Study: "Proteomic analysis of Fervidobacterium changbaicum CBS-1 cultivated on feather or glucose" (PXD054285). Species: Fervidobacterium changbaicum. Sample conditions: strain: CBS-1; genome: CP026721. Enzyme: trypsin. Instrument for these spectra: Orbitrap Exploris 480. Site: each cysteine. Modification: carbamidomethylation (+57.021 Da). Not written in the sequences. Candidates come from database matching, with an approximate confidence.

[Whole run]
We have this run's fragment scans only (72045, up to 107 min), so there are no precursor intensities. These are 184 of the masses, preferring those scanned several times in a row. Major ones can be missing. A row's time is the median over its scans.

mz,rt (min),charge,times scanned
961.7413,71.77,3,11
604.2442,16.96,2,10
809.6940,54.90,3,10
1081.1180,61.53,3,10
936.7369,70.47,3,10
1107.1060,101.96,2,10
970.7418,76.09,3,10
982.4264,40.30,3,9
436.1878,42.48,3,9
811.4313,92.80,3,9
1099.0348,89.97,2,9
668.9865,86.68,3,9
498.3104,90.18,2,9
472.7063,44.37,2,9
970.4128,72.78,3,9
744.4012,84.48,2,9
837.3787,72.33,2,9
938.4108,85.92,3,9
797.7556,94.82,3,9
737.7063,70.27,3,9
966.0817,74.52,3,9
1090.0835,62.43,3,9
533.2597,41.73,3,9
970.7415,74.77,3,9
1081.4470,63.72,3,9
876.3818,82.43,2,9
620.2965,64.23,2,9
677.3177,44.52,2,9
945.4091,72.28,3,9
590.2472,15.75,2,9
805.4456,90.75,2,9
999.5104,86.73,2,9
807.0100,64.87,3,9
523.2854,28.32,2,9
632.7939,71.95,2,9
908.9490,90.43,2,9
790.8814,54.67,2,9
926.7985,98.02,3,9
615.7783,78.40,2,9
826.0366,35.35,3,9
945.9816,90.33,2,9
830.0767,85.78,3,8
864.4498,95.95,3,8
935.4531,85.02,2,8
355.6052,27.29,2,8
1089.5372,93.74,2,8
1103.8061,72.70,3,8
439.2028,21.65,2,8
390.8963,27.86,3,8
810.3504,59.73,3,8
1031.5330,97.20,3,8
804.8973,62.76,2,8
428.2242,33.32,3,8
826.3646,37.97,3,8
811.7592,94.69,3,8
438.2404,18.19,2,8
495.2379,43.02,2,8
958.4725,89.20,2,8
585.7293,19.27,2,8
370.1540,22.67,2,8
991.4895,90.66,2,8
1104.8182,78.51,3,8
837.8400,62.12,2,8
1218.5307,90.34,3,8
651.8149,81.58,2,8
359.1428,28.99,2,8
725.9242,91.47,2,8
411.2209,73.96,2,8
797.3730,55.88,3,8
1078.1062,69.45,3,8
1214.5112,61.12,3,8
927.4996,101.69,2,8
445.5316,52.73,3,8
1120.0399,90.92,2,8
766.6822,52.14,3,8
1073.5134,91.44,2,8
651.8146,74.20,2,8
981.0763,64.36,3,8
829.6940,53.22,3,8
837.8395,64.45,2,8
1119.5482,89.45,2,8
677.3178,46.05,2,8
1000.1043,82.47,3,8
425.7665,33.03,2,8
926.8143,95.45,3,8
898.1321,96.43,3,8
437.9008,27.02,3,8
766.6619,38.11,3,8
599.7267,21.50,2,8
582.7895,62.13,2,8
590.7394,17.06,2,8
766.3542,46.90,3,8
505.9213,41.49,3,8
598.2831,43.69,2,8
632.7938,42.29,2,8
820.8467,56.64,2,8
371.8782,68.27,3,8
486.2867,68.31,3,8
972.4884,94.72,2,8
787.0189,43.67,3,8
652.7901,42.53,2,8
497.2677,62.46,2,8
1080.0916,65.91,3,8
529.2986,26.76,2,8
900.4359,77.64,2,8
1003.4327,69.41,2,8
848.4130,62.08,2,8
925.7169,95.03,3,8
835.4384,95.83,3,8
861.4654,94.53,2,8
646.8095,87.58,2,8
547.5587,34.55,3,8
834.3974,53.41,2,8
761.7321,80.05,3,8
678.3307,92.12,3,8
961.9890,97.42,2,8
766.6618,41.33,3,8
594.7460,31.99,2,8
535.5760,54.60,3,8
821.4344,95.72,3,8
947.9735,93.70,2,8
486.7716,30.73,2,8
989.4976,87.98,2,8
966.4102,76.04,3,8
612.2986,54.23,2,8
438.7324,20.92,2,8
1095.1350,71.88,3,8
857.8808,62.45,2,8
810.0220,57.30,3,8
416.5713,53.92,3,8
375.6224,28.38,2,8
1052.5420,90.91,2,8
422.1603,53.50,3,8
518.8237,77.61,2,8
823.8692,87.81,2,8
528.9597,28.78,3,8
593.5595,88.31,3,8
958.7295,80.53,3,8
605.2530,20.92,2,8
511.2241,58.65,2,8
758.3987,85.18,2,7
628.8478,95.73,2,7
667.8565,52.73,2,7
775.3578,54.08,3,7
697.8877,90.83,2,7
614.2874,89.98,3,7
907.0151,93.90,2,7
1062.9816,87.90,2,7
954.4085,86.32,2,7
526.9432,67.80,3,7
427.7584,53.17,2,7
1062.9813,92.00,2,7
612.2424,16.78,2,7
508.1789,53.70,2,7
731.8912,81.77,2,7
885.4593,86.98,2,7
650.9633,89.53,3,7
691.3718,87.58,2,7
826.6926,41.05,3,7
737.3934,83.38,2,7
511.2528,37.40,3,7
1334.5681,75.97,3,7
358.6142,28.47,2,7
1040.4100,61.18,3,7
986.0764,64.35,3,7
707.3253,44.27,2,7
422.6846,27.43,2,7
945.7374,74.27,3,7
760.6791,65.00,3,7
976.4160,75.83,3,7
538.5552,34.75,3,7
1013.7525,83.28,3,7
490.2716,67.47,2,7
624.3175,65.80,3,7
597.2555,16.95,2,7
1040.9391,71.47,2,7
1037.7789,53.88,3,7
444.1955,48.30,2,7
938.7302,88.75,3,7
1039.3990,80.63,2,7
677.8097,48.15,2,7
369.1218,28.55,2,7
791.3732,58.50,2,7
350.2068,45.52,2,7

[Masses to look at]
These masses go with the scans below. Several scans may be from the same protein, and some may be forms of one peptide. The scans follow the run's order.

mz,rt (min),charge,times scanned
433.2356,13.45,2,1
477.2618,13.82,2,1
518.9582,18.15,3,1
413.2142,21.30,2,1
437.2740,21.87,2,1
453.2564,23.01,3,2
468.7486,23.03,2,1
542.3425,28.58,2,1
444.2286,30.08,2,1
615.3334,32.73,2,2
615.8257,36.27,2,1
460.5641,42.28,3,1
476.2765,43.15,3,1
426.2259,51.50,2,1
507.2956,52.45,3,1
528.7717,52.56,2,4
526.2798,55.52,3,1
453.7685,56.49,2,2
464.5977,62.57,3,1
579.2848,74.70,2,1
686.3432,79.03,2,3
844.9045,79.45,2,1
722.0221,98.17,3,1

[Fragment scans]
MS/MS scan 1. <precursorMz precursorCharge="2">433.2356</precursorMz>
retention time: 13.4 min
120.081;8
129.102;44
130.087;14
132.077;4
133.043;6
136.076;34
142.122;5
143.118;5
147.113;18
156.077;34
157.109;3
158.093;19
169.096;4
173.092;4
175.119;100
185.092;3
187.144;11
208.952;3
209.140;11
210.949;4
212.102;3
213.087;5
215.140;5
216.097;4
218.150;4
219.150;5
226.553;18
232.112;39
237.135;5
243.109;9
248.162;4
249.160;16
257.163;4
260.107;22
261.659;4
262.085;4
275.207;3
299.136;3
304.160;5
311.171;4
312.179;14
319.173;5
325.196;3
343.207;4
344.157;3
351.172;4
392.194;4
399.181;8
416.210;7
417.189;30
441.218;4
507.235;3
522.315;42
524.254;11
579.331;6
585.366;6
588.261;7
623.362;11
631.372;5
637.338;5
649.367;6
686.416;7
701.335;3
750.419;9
ID: GGQTPLHR
How sure: 95%
Could also be: none
Fragment matches:
175.119 → y1
312.179 → y2
522.315 → y4
261.659 → y4(2+)
623.362 → y5
243.109 → b3
344.157 → b4
157.109 → y1-H2O
158.093 → y1-NH3

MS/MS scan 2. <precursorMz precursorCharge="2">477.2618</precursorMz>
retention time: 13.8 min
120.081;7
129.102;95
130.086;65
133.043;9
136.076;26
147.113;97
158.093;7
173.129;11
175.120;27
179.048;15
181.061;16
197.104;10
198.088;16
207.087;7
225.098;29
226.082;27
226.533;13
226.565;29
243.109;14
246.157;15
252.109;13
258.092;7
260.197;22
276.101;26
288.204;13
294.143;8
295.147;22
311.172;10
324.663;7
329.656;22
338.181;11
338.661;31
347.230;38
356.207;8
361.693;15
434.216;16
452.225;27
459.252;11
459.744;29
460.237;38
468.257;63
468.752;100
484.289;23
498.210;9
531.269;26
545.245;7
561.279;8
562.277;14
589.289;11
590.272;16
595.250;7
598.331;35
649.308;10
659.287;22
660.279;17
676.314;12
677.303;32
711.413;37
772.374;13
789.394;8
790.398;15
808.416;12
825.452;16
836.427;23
ID: QNLNHSLK
How sure: 99%
Could also be: none
Fragment matches:
147.113 → y1
260.197 → y2
347.230 → y3
484.289 → y4
598.331 → y5
711.413 → y6
356.207 → y6(2+)
825.452 → y7
243.109 → b2
129.102 → y1-H2O
130.086 → y1-NH3
225.098 → b2-H2O
226.082 → b2-NH3
338.181 → b3-H2O
452.225 → b4-H2O
589.289 → b5-H2O
590.272 → b5-NH3
295.147 → b5-H2O(2+)
676.314 → b6-H2O
677.303 → b6-NH3
338.661 → b6-H2O(2+)
789.394 → b7-H2O
468.257 → parent-H2O(2+)
468.752 → parent-NH3(2+)
252.109 → internal-NH

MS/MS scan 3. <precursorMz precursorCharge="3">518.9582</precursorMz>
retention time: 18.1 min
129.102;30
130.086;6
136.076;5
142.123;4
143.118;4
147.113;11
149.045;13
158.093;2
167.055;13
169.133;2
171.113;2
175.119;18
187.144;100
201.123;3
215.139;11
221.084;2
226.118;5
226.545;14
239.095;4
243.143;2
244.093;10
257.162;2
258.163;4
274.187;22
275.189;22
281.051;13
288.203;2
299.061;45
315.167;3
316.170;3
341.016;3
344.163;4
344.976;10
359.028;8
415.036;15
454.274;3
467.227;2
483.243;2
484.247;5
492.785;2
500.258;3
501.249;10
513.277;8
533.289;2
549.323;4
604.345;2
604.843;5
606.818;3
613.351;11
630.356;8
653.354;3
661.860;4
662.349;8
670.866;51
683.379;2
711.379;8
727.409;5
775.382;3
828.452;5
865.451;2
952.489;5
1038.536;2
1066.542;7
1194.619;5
ID: TIDQLRPTPGSNKK
How sure: 99%
Could also be: none
Fragment matches:
147.113 → y1
630.356 → y6
828.452 → y8
492.785 → y9(2+)
549.323 → y10(2+)
613.351 → y11(2+)
670.866 → y12(2+)
215.139 → b2
727.409 → b6
129.102 → y1-H2O
130.086 → y1-NH3
604.345 → y11-H2O(2+)
604.843 → y11-NH3(2+)
661.860 → y12-H2O(2+)
662.349 → y12-NH3(2+)
187.144 → a2
513.277 → parent-NH3(3+)
243.143 → internal-NK
244.093 → internal-DQ
484.247 → internal-PGSNK

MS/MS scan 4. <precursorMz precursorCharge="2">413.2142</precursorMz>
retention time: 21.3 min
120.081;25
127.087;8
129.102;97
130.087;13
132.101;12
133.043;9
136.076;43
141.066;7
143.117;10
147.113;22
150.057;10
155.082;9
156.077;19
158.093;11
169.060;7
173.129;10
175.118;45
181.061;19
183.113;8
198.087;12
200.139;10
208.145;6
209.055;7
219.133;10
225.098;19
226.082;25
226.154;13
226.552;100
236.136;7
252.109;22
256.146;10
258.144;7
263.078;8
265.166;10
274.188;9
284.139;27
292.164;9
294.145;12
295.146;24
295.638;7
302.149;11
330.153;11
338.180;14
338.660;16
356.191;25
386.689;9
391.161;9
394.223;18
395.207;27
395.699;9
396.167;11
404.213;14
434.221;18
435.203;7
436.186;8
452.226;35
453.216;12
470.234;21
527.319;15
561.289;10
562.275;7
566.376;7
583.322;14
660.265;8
Against scan 2, the neutral mass is about 128.10 Da lighter. Shifted by that mass, divided by the ion's charge: scan 2's y2 to 132.101 (y1 here), y3 to 219.133 (y2 here), y6 to 583.322 (y5 here), y6(2+) to 292.164 (y5(2+) here).
ID: QNLNHSL
How sure: 95%
Could also be: none
Fragment matches:
132.101 → y1
219.133 → y2
583.322 → y5
292.164 → y5(2+)
356.191 → b3
470.234 → b4
225.098 → b2-H2O
226.082 → b2-NH3
338.180 → b3-H2O
452.226 → b4-H2O
295.146 → b5-H2O(2+)
295.638 → b5-NH3(2+)
338.660 → b6-H2O(2+)
404.213 → parent-H2O(2+)

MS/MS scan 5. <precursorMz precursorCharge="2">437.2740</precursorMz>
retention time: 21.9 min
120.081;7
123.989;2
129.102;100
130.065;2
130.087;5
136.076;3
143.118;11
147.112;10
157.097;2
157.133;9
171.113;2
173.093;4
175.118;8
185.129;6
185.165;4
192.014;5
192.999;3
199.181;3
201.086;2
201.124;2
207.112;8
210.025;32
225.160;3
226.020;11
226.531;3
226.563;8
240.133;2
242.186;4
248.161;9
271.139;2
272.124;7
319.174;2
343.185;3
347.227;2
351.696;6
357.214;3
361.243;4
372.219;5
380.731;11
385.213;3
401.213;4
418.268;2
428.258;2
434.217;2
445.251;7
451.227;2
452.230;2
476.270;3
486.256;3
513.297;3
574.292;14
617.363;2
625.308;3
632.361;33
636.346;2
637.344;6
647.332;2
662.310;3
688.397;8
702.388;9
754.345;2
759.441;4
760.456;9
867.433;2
ID: LKGVDITK
How sure: 90%
Could also be: none
Fragment matches:
147.112 → y1
248.161 → y2
361.243 → y3
476.270 → y4
632.361 → y6
760.456 → y7
380.731 → y7(2+)
242.186 → b2
513.297 → b5
129.102 → y1-H2O
130.087 → y1-NH3
372.219 → y7-NH3(2+)
225.160 → b2-NH3
272.124 → internal-GVD
Likely co-fragmented peptide: LAAAQASIK [z=2] - b2 185.129, y3 347.227, y4 418.268, y6 617.363, y7 688.397

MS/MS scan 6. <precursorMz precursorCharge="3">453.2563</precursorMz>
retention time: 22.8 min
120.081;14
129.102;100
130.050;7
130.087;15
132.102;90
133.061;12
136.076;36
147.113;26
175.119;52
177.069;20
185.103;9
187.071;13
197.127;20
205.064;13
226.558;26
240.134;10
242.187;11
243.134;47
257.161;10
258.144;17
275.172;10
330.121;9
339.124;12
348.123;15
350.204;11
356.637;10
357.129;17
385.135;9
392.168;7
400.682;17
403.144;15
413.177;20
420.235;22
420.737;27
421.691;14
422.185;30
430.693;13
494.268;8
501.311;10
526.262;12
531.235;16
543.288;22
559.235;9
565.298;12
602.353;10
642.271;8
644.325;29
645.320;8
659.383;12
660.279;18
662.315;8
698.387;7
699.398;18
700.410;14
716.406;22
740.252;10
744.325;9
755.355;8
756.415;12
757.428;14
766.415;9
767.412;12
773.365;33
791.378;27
ID: KVGSGNVGGTNVLR
How sure: 90%
Could also be: none
Fragment matches:
175.119 → y1
501.311 → y4
602.353 → y5
659.383 → y6
716.406 → y7
543.288 → b6
698.387 → y7-H2O
526.262 → b6-NH3

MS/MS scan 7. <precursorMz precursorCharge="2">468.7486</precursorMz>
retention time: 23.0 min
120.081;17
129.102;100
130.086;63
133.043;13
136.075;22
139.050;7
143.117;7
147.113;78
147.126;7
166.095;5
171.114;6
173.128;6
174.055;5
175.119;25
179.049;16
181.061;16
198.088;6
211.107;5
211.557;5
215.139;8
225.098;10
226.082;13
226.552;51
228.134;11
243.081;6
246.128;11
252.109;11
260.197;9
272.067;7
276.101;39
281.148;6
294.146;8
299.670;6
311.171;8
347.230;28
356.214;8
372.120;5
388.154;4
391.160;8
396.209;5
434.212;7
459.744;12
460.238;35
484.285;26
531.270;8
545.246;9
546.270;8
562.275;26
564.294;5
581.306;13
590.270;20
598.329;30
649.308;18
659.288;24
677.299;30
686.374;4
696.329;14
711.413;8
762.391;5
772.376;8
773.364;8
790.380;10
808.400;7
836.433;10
Compared with scan 2, this peptide measures about 17.03 Da lighter. Recurring here: scan 2's y1, y2, y3, y4, y5, y6 and y6(2+). Shifted by that mass: scan 2's b2 to 226.082.
ID: (-17.03)-QNLNHSLK
How sure: 99%
Could also be: none
Fragment matches:
147.113 → y1
260.197 → y2
347.230 → y3
484.285 → y4
598.329 → y5
299.670 → y5(2+)
711.413 → y6
356.214 → y6(2+)
226.082 → b2
590.270 → b5
677.299 → b6
790.380 → b7
129.102 → y1-H2O
130.086 → y1-NH3
581.306 → y5-NH3
659.288 → b6-H2O
772.376 → b7-H2O
773.364 → b7-NH3
198.088 → a2
311.171 → a3
562.275 → a5
649.308 → a6
762.391 → a7
459.744 → parent-H2O(2+)
460.238 → parent-NH3(2+)
225.098 → internal-HS
228.134 → internal-NL
252.109 → internal-NH

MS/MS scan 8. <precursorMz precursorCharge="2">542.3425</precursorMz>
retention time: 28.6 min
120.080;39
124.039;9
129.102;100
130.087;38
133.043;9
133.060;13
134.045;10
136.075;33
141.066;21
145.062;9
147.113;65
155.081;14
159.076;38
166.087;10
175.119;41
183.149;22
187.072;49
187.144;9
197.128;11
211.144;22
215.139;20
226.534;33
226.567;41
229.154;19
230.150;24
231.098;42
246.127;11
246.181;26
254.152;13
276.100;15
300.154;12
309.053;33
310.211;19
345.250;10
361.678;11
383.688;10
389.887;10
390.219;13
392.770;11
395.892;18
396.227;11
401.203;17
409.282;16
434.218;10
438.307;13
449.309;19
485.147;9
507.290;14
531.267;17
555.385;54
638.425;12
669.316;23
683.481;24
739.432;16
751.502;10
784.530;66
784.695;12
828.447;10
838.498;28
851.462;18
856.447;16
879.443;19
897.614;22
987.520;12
ID: GEITKPLVVK
How sure: 99%
Could also be: none
Fragment matches:
147.113 → y1
246.181 → y2
345.250 → y3
555.385 → y5
683.481 → y6
784.530 → y7
392.770 → y7(2+)
897.614 → y8
449.309 → y8(2+)
187.072 → b2
300.154 → b3
401.203 → b4
739.432 → b7
838.498 → b8
129.102 → y1-H2O
130.087 → y1-NH3
229.154 → y2-NH3
159.076 → a2
310.211 → internal-PLV
409.282 → internal-PLVV
438.307 → internal-KPLV

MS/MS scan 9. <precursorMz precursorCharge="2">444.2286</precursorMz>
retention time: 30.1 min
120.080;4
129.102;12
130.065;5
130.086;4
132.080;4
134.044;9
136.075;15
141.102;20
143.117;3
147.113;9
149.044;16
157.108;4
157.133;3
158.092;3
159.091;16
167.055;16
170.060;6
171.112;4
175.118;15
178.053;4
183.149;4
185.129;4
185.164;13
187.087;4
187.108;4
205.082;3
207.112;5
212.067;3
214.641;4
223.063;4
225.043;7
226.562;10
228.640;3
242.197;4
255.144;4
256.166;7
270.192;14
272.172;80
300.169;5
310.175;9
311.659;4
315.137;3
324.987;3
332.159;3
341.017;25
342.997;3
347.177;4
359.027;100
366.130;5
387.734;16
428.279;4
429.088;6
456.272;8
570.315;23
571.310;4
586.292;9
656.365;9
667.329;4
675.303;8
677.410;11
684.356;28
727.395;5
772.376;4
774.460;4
ID: IVSYDYK
How sure: 45%
Could also be: none
Fragment matches:
147.113 → y1
310.175 → y2
675.303 → y5
129.102 → y1-H2O
130.086 → y1-NH3
185.164 → a2
136.075 → immonium Y

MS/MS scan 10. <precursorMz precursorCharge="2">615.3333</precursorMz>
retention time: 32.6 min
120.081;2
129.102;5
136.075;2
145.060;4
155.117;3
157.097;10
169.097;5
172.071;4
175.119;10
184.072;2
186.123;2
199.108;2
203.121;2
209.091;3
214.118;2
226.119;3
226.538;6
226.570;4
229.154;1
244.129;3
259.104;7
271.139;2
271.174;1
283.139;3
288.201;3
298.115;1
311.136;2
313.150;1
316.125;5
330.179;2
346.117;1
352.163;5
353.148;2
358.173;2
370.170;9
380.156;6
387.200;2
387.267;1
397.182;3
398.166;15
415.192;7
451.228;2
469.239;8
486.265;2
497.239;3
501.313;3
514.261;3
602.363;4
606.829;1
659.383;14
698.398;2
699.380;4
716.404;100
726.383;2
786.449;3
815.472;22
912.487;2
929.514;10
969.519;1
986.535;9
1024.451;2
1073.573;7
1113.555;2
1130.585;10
Against scan 6, the neutral mass is about 128.10 Da lighter. The peaks in common include that scan's y1, y4, y5, y6 and y7. Moved by the same mass: scan 6's b6 to 415.192 (b5 here).
ID: VGSGNVGGTNVLR
How sure: 99%
Could also be: none
Fragment matches:
175.119 → y1
288.201 → y2
387.267 → y3
501.313 → y4
602.363 → y5
659.383 → y6
716.404 → y7
815.472 → y8
929.514 → y9
986.535 → y10
1073.573 → y11
1130.585 → y12
157.097 → b2
244.129 → b3
415.192 → b5
514.261 → b6
271.174 → y2-NH3
698.398 → y7-H2O
699.380 → y7-NH3
912.487 → y9-NH3
1113.555 → y12-NH3
226.119 → b3-H2O
283.139 → b4-H2O
397.182 → b5-H2O
398.166 → b5-NH3
497.239 → b6-NH3
129.102 → a2
387.200 → a5
486.265 → a6
145.060 → internal-GS
172.071 → internal-GN
186.123 → internal-NV-CO
214.118 → internal-NV
259.104 → internal-SGN
271.139 → internal-GNV
316.125 → internal-GSGN
358.173 → internal-SGNV

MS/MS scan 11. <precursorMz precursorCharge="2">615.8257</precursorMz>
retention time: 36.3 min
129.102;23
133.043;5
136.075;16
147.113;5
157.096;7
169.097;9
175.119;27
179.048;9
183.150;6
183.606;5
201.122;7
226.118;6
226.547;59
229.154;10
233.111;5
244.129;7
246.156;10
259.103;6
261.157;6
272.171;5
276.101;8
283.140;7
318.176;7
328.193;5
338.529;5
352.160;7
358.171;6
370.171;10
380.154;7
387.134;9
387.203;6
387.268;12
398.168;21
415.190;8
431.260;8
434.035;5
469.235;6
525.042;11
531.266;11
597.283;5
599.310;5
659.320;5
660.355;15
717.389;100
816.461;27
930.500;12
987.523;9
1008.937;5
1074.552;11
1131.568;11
Compared with scan 10, the neutral mass is about 0.98 Da heavier. Shared peaks include scan 10's b2, b3, b5, y1 and y3. Shifted by that mass: scan 10's y6 to 660.355, y7 to 717.389, y8 to 816.461, y9 to 930.500, y10 to 987.523.
ID: VGSGNVGGTN(+0.98)VLR
How sure: 98%
Could also be: none
Fragment matches:
175.119 → y1
387.268 → y3
660.355 → y6
717.389 → y7
816.461 → y8
930.500 → y9
987.523 → y10
1074.552 → y11
1131.568 → y12
157.096 → b2
244.129 → b3
415.190 → b5
226.118 → b3-H2O
283.140 → b4-H2O
398.168 → b5-NH3
129.102 → a2
259.103 → internal-SGN
358.171 → internal-SGNV

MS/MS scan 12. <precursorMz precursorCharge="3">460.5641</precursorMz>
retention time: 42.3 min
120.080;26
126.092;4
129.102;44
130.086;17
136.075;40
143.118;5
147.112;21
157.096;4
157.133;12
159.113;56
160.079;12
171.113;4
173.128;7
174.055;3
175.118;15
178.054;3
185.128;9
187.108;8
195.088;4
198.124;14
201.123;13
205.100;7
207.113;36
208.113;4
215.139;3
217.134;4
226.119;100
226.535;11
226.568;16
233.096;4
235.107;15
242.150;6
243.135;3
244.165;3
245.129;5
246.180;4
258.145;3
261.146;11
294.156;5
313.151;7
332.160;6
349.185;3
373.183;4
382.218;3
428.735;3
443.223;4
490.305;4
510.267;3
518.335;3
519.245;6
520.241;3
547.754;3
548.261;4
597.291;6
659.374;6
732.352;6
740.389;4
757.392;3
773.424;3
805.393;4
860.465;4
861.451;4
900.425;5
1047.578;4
ID: SVVGHCYSPFVK
How sure: 98%
Could also be: none
Fragment matches:
147.112 → y1
246.180 → y2
490.305 → y4
740.389 → y6
900.425 → y7
519.245 → y8(2+)
547.754 → y9(2+)
597.291 → y10(2+)
187.108 → b2
129.102 → y1-H2O
130.086 → y1-NH3
159.113 → a2
294.156 → internal-VGH
332.160 → internal-SPF
120.080 → immonium F
136.075 → immonium Y
548.261 → y9(2+) iso1

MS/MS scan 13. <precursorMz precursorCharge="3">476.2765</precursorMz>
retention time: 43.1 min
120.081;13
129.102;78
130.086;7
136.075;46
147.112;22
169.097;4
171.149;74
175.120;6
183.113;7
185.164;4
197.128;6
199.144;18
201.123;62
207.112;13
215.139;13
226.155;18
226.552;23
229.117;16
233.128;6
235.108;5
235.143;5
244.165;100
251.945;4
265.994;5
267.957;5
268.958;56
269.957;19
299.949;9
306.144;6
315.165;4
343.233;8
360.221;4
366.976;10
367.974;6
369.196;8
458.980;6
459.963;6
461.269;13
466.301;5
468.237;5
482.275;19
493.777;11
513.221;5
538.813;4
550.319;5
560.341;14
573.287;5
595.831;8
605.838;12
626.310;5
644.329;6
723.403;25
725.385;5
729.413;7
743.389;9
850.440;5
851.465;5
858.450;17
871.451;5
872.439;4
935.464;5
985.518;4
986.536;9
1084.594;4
ID: VVEIKEDGTIVPK
How sure: 99%
Could also be: none
Fragment matches:
147.112 → y1
244.165 → y2
343.233 → y3
729.413 → y7
858.450 → y8
493.777 → y9(2+)
550.319 → y10(2+)
199.144 → b2
1084.594 → b10
129.102 → y1-H2O
130.086 → y1-NH3
226.155 → y2-H2O
605.838 → y11-H2O(2+)
171.149 → a2

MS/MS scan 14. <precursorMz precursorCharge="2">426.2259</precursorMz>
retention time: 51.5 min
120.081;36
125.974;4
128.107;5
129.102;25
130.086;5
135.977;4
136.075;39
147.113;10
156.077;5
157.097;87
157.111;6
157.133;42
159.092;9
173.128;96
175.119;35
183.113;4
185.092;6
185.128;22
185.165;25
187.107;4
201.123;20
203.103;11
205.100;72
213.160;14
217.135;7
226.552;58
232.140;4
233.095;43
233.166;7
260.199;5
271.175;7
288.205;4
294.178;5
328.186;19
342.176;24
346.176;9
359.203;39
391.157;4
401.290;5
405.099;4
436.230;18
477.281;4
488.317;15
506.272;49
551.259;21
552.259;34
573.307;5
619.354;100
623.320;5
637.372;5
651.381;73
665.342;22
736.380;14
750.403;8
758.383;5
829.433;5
ID: TMLFPSR
How sure: 98%
Could also be: none
Fragment matches:
175.119 → y1
359.203 → y3
506.272 → y4
619.354 → y5
750.403 → y6
233.095 → b2
346.176 → b3
342.176 → y3-NH3
205.100 → a2
120.081 → immonium F

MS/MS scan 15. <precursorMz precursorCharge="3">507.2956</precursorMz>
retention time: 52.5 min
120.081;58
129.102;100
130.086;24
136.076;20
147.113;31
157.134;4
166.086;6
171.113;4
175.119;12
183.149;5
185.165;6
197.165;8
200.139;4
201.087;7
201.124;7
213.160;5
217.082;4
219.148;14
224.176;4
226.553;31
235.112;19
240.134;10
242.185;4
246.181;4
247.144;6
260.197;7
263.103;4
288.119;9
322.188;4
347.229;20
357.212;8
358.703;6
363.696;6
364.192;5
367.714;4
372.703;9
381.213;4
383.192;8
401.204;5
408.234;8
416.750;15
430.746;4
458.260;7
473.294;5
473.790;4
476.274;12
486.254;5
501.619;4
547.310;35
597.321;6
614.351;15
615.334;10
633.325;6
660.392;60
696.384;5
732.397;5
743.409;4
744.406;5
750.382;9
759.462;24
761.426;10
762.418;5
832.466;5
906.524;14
ID: KLDEKFVLAESIK
How sure: 99%
Could also be: none
Fragment matches:
147.113 → y1
260.197 → y2
347.229 → y3
476.274 → y4
547.310 → y5
660.392 → y6
759.462 → y7
906.524 → y8
696.384 → y12(2+)
242.185 → b2
357.212 → b3
486.254 → b4
614.351 → b5
761.426 → b6
381.213 → b6(2+)
430.746 → b7(2+)
129.102 → y1-H2O
130.086 → y1-NH3
458.260 → y4-H2O
322.188 → y6-NH3(2+)
224.176 → b2-H2O
597.321 → b5-NH3
743.409 → b6-H2O
744.406 → b6-NH3
372.703 → b6-NH3(2+)
501.619 → parent-NH3(3+)
185.165 → internal-VL-CO
201.087 → internal-AE
201.124 → internal-SI
213.160 → internal-VL
217.082 → internal-ES
219.148 → internal-FV-CO
247.144 → internal-FV
288.119 → internal-AES
401.204 → internal-LAES
120.081 → immonium F

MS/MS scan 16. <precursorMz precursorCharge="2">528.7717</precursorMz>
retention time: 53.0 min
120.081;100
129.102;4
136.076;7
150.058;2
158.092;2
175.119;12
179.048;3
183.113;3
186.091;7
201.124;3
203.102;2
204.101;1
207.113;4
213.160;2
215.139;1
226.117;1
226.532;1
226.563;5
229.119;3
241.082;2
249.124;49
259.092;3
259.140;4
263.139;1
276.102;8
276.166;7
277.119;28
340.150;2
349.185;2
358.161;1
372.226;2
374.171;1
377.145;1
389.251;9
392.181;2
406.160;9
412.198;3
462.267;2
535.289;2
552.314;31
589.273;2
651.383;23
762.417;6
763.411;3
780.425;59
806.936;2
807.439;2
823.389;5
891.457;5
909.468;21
ID: FEEVYLTR
How sure: 99%
Could also be: none
Fragment matches:
175.119 → y1
276.166 → y2
389.251 → y3
552.314 → y4
651.383 → y5
780.425 → y6
909.468 → y7
277.119 → b2
406.160 → b3
158.092 → y1-NH3
259.140 → y2-NH3
372.226 → y3-NH3
535.289 → y4-NH3
762.417 → y6-H2O
891.457 → y7-H2O
249.124 → a2
201.124 → internal-EV-CO
215.139 → internal-LT
229.119 → internal-EV
241.082 → internal-EE-H2O
259.092 → internal-EE
263.139 → internal-VY
340.150 → internal-EEV-H2O
358.161 → internal-EEV
374.171 → internal-EVY-H2O
392.181 → internal-EVY
120.081 → immonium F
136.076 → immonium Y

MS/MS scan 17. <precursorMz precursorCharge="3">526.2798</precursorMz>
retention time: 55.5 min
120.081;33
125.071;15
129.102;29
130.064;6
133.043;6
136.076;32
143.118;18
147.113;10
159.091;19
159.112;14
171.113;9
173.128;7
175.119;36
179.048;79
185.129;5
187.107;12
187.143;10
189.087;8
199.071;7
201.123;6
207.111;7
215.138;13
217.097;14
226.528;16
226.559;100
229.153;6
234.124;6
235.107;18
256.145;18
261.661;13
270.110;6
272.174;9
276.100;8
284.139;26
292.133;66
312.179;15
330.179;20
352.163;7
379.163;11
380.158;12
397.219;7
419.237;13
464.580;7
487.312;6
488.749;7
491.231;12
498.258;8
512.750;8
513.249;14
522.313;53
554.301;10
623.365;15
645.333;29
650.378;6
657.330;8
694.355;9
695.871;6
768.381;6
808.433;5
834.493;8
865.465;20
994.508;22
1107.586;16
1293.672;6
Relative to scan 1, this peptide measures about 711.36 Da heavier. Shared peaks include scan 1's y1, y2, y4, y4(2+) and y5.
ID: VSPWLEGGQTPLHR
How sure: 99%
Could also be: none
Fragment matches:
175.119 → y1
312.179 → y2
522.313 → y4
261.661 → y4(2+)
623.365 → y5
808.433 → y7
865.465 → y8
994.508 → y9
1107.586 → y10
554.301 → y10(2+)
1293.672 → y11
695.871 → y12(2+)
187.107 → b2
488.749 → y9-H2O(2+)
694.355 → b6-H2O
159.112 → a2
159.091 → immonium W

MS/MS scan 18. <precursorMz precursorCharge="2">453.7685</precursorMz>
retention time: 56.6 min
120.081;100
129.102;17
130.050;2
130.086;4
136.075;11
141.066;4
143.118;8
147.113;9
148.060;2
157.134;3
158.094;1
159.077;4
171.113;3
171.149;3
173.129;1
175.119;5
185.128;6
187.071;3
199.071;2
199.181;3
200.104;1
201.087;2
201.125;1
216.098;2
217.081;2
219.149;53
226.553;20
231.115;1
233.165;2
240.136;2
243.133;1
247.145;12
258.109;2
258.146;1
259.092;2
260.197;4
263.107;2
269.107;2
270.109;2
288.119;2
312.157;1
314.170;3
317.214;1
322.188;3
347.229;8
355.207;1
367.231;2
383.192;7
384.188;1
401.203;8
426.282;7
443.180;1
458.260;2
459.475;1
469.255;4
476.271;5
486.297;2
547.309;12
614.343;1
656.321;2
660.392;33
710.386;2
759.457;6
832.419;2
Against scan 15, the neutral mass is about 613.34 Da lighter. Recurring here: scan 15's y1, y2, y3, y4, y5, y6 and y7.
ID: FVLAESIK
How sure: 99%
Could also be: none
Fragment matches:
147.113 → y1
260.197 → y2
347.229 → y3
476.271 → y4
547.309 → y5
660.392 → y6
759.457 → y7
247.145 → b2
129.102 → y1-H2O
130.086 → y1-NH3
458.260 → y4-H2O
322.188 → y6-NH3(2+)
219.149 → a2
157.134 → internal-LA-CO
173.129 → internal-SI-CO
185.128 → internal-LA
199.071 → internal-ES-H2O
201.087 → internal-AE
201.125 → internal-SI
217.081 → internal-ES
270.109 → internal-AES-H2O
288.119 → internal-AES
314.170 → internal-LAE
401.203 → internal-LAES
120.081 → immonium F

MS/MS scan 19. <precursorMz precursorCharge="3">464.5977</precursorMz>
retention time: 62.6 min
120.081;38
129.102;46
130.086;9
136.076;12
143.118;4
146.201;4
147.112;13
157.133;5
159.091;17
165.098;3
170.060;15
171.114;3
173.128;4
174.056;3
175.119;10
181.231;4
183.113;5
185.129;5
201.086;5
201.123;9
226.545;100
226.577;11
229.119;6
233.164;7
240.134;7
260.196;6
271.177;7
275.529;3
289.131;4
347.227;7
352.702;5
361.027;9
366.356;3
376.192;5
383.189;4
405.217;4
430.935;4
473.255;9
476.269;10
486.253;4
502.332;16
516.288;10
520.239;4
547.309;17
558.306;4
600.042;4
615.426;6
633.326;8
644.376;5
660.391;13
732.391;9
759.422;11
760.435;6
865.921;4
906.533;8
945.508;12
Compared with scan 15, the neutral mass is about 128.09 Da lighter. Recurring here: scan 15's y1, y2, y3, y4, y5, y6 and y8. Shifted by that mass: that scan's b3 to 229.119 (b2 here), b5 to 486.253 (b4 here), b6 to 633.326 (b5 here).
ID: LDEKFVLAESIK
How sure: 99%
Could also be: none
Fragment matches:
147.112 → y1
260.196 → y2
347.227 → y3
476.269 → y4
547.309 → y5
660.391 → y6
906.533 → y8
229.119 → b2
486.253 → b4
633.326 → b5
732.391 → b6
129.102 → y1-H2O
130.086 → y1-NH3
201.123 → a2
520.239 → internal-DEKF
120.081 → immonium F

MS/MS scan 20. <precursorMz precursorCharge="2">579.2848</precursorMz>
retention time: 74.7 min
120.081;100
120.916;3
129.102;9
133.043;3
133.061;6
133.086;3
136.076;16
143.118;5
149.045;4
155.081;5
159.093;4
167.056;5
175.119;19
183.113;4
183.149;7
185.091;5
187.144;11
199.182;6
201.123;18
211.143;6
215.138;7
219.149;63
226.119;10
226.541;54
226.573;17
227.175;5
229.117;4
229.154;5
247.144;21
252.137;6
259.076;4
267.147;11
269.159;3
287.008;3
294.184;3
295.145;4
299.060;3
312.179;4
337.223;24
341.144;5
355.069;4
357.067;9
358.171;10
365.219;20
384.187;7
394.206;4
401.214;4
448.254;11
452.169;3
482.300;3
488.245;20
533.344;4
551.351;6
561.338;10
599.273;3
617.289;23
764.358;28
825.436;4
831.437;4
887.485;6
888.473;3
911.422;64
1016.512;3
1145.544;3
ID: FVFFESPER
How sure: 99%
Could also be: none
Fragment matches:
175.119 → y1
401.214 → y3
488.245 → y4
617.289 → y5
764.358 → y6
911.422 → y7
247.144 → b2
384.187 → y3-NH3
599.273 → y5-H2O
219.149 → a2
185.091 → internal-SP
267.147 → internal-FF-CO
295.145 → internal-FF
120.081 → immonium F

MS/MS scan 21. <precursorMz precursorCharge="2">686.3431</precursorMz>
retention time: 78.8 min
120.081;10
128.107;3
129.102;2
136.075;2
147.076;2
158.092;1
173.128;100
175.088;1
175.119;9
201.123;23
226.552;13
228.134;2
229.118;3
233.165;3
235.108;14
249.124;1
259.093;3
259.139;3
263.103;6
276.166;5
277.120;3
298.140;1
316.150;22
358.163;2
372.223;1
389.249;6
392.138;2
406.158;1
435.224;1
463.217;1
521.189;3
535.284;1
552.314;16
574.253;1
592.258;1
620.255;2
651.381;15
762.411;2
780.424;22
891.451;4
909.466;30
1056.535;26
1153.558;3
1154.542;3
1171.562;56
Compared with scan 16, this peptide measures about 315.14 Da heavier. The peaks in common include that scan's y1, y2, y3, y4, y5, y6 and y7. Shifted by that mass: scan 16's b2 to 592.258 (b5 here).
ID: SIDFEEVYLTR
How sure: 99%
Could also be: none
Fragment matches:
175.119 → y1
276.166 → y2
389.249 → y3
552.314 → y4
651.381 → y5
780.424 → y6
909.466 → y7
1056.535 → y8
1171.562 → y9
201.123 → b2
316.150 → b3
463.217 → b4
592.258 → b5
158.092 → y1-NH3
259.139 → y2-NH3
372.223 → y3-NH3
535.284 → y4-NH3
762.411 → y6-H2O
891.451 → y7-H2O
1153.558 → y9-H2O
1154.542 → y9-NH3
298.140 → b3-H2O
574.253 → b5-H2O
173.128 → a2
435.224 → a4
229.118 → internal-ID
235.108 → internal-DF-CO
249.124 → internal-FE-CO
259.093 → internal-EE
263.103 → internal-DF
277.120 → internal-FE
358.163 → internal-EEV
406.158 → internal-FEE
521.189 → internal-DFEE
120.081 → immonium F
136.075 → immonium Y

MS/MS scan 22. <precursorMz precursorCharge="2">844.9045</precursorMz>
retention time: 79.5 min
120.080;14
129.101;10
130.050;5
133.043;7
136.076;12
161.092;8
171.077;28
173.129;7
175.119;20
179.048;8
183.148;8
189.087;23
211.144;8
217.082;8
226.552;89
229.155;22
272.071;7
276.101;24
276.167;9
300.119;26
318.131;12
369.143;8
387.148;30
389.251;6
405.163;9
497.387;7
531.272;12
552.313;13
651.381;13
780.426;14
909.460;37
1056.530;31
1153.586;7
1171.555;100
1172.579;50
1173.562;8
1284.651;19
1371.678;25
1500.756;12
Relative to scan 21, this peptide measures about 317.12 Da heavier. Shared peaks include scan 21's y2, y3, y4, y5, y6, y7, y8 and y9.
ID: STESIDFEEVYLTR
How sure: 99%
Could also be: none
Fragment matches:
175.119 → y1
276.167 → y2
389.251 → y3
552.313 → y4
651.381 → y5
780.426 → y6
909.460 → y7
1056.530 → y8
1171.555 → y9
1284.651 → y10
1371.678 → y11
189.087 → b2
318.131 → b3
405.163 → b4
171.077 → b2-H2O
300.119 → b3-H2O
387.148 → b4-H2O
161.092 → a2
217.082 → internal-ES
120.080 → immonium F
136.076 → immonium Y

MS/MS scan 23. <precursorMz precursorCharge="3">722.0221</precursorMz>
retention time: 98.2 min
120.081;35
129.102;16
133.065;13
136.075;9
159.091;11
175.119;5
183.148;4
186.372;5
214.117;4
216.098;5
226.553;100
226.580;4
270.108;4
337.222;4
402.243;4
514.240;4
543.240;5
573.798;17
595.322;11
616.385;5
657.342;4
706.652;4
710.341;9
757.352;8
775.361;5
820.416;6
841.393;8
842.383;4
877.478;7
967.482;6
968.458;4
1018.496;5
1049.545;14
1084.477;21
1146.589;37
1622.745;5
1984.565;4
ID: KTNVVDYFLGWMDKYER
How sure: 99%
Could also be: none
Fragment matches:
175.119 → y1
595.322 → y4
710.341 → y5
841.393 → y6
514.240 → y7(2+)
1084.477 → y8
1622.745 → y12
1018.496 → y16(2+)
820.416 → b7
967.482 → b8
120.081 → immonium F
136.075 → immonium Y
159.091 → immonium W

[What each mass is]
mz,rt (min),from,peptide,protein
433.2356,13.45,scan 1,GGQTPLHR,rplO
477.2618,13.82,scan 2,QNLNHSLK,ABC transporter permease (A0ABX5QSN2)
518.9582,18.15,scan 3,TIDQLRPTPGSNKK,rplO
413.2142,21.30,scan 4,QNLNHSL,ABC transporter permease (A0ABX5QSN2)
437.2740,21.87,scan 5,LKGVDITK,plsY
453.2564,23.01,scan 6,KVGSGNVGGTNVLR,plsY
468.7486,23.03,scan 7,(-17.03)-QNLNHSLK,ABC transporter permease (A0ABX5QSN2)
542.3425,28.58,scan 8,GEITKPLVVK,rplO
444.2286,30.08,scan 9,IVSYDYK (only a guess),"ABC transporter permease (A0ABX5QSN2), if the peptide is right"
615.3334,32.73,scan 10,VGSGNVGGTNVLR,plsY
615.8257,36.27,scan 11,VGSGNVGGTN(+0.98)VLR,plsY
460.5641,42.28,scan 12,SVVGHCYSPFVK,plsY
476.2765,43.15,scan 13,VVEIKEDGTIVPK,ABC transporter permease (A0ABX5QSN2)
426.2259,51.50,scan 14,TMLFPSR,ABC transporter permease (A0ABX5QSN2)
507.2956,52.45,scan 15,KLDEKFVLAESIK,ABC transporter permease (A0ABX5QSN2)
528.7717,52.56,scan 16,FEEVYLTR,ABC transporter permease (A0ABX5QSN2)
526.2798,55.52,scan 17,VSPWLEGGQTPLHR,rplO
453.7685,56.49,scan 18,FVLAESIK,ABC transporter permease (A0ABX5QSN2)
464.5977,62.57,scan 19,LDEKFVLAESIK,ABC transporter permease (A0ABX5QSN2)
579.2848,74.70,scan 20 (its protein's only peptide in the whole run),FVFFESPER,rsmI (rests on one peptide)
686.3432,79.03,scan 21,SIDFEEVYLTR,ABC transporter permease (A0ABX5QSN2)
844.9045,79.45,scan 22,STESIDFEEVYLTR,ABC transporter permease (A0ABX5QSN2)
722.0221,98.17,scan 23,KTNVVDYFLGWMDKYER,plsY

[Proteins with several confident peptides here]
- Scans 1, 3, 8 and 17: 4 peptides of Large ribosomal subunit protein uL15 (rplO, A0ABX5QRM7). These scans cover residues 6-19, 50-63 and 120-129 of its 151 residues.
- Scans 2, 4, 7, 13, 14, 15, 16, 18, 19, 21 and 22: 10 peptides of ABC transporter permease (CBS1_06685, A0ABX5QSN2). These scans cover residues 25-38, 80-87, 127-133, 151-163 and 170-182 of its 573 residues. Scan 9 may belong here too.
- Scans 5, 6, 10, 11, 12 and 23: 5 peptides of Glycerol-3-phosphate acyltransferase (plsY, A0AAE6CDK0). These scans cover residues 25-45, 85-96 and 186-202 of its 205 residues.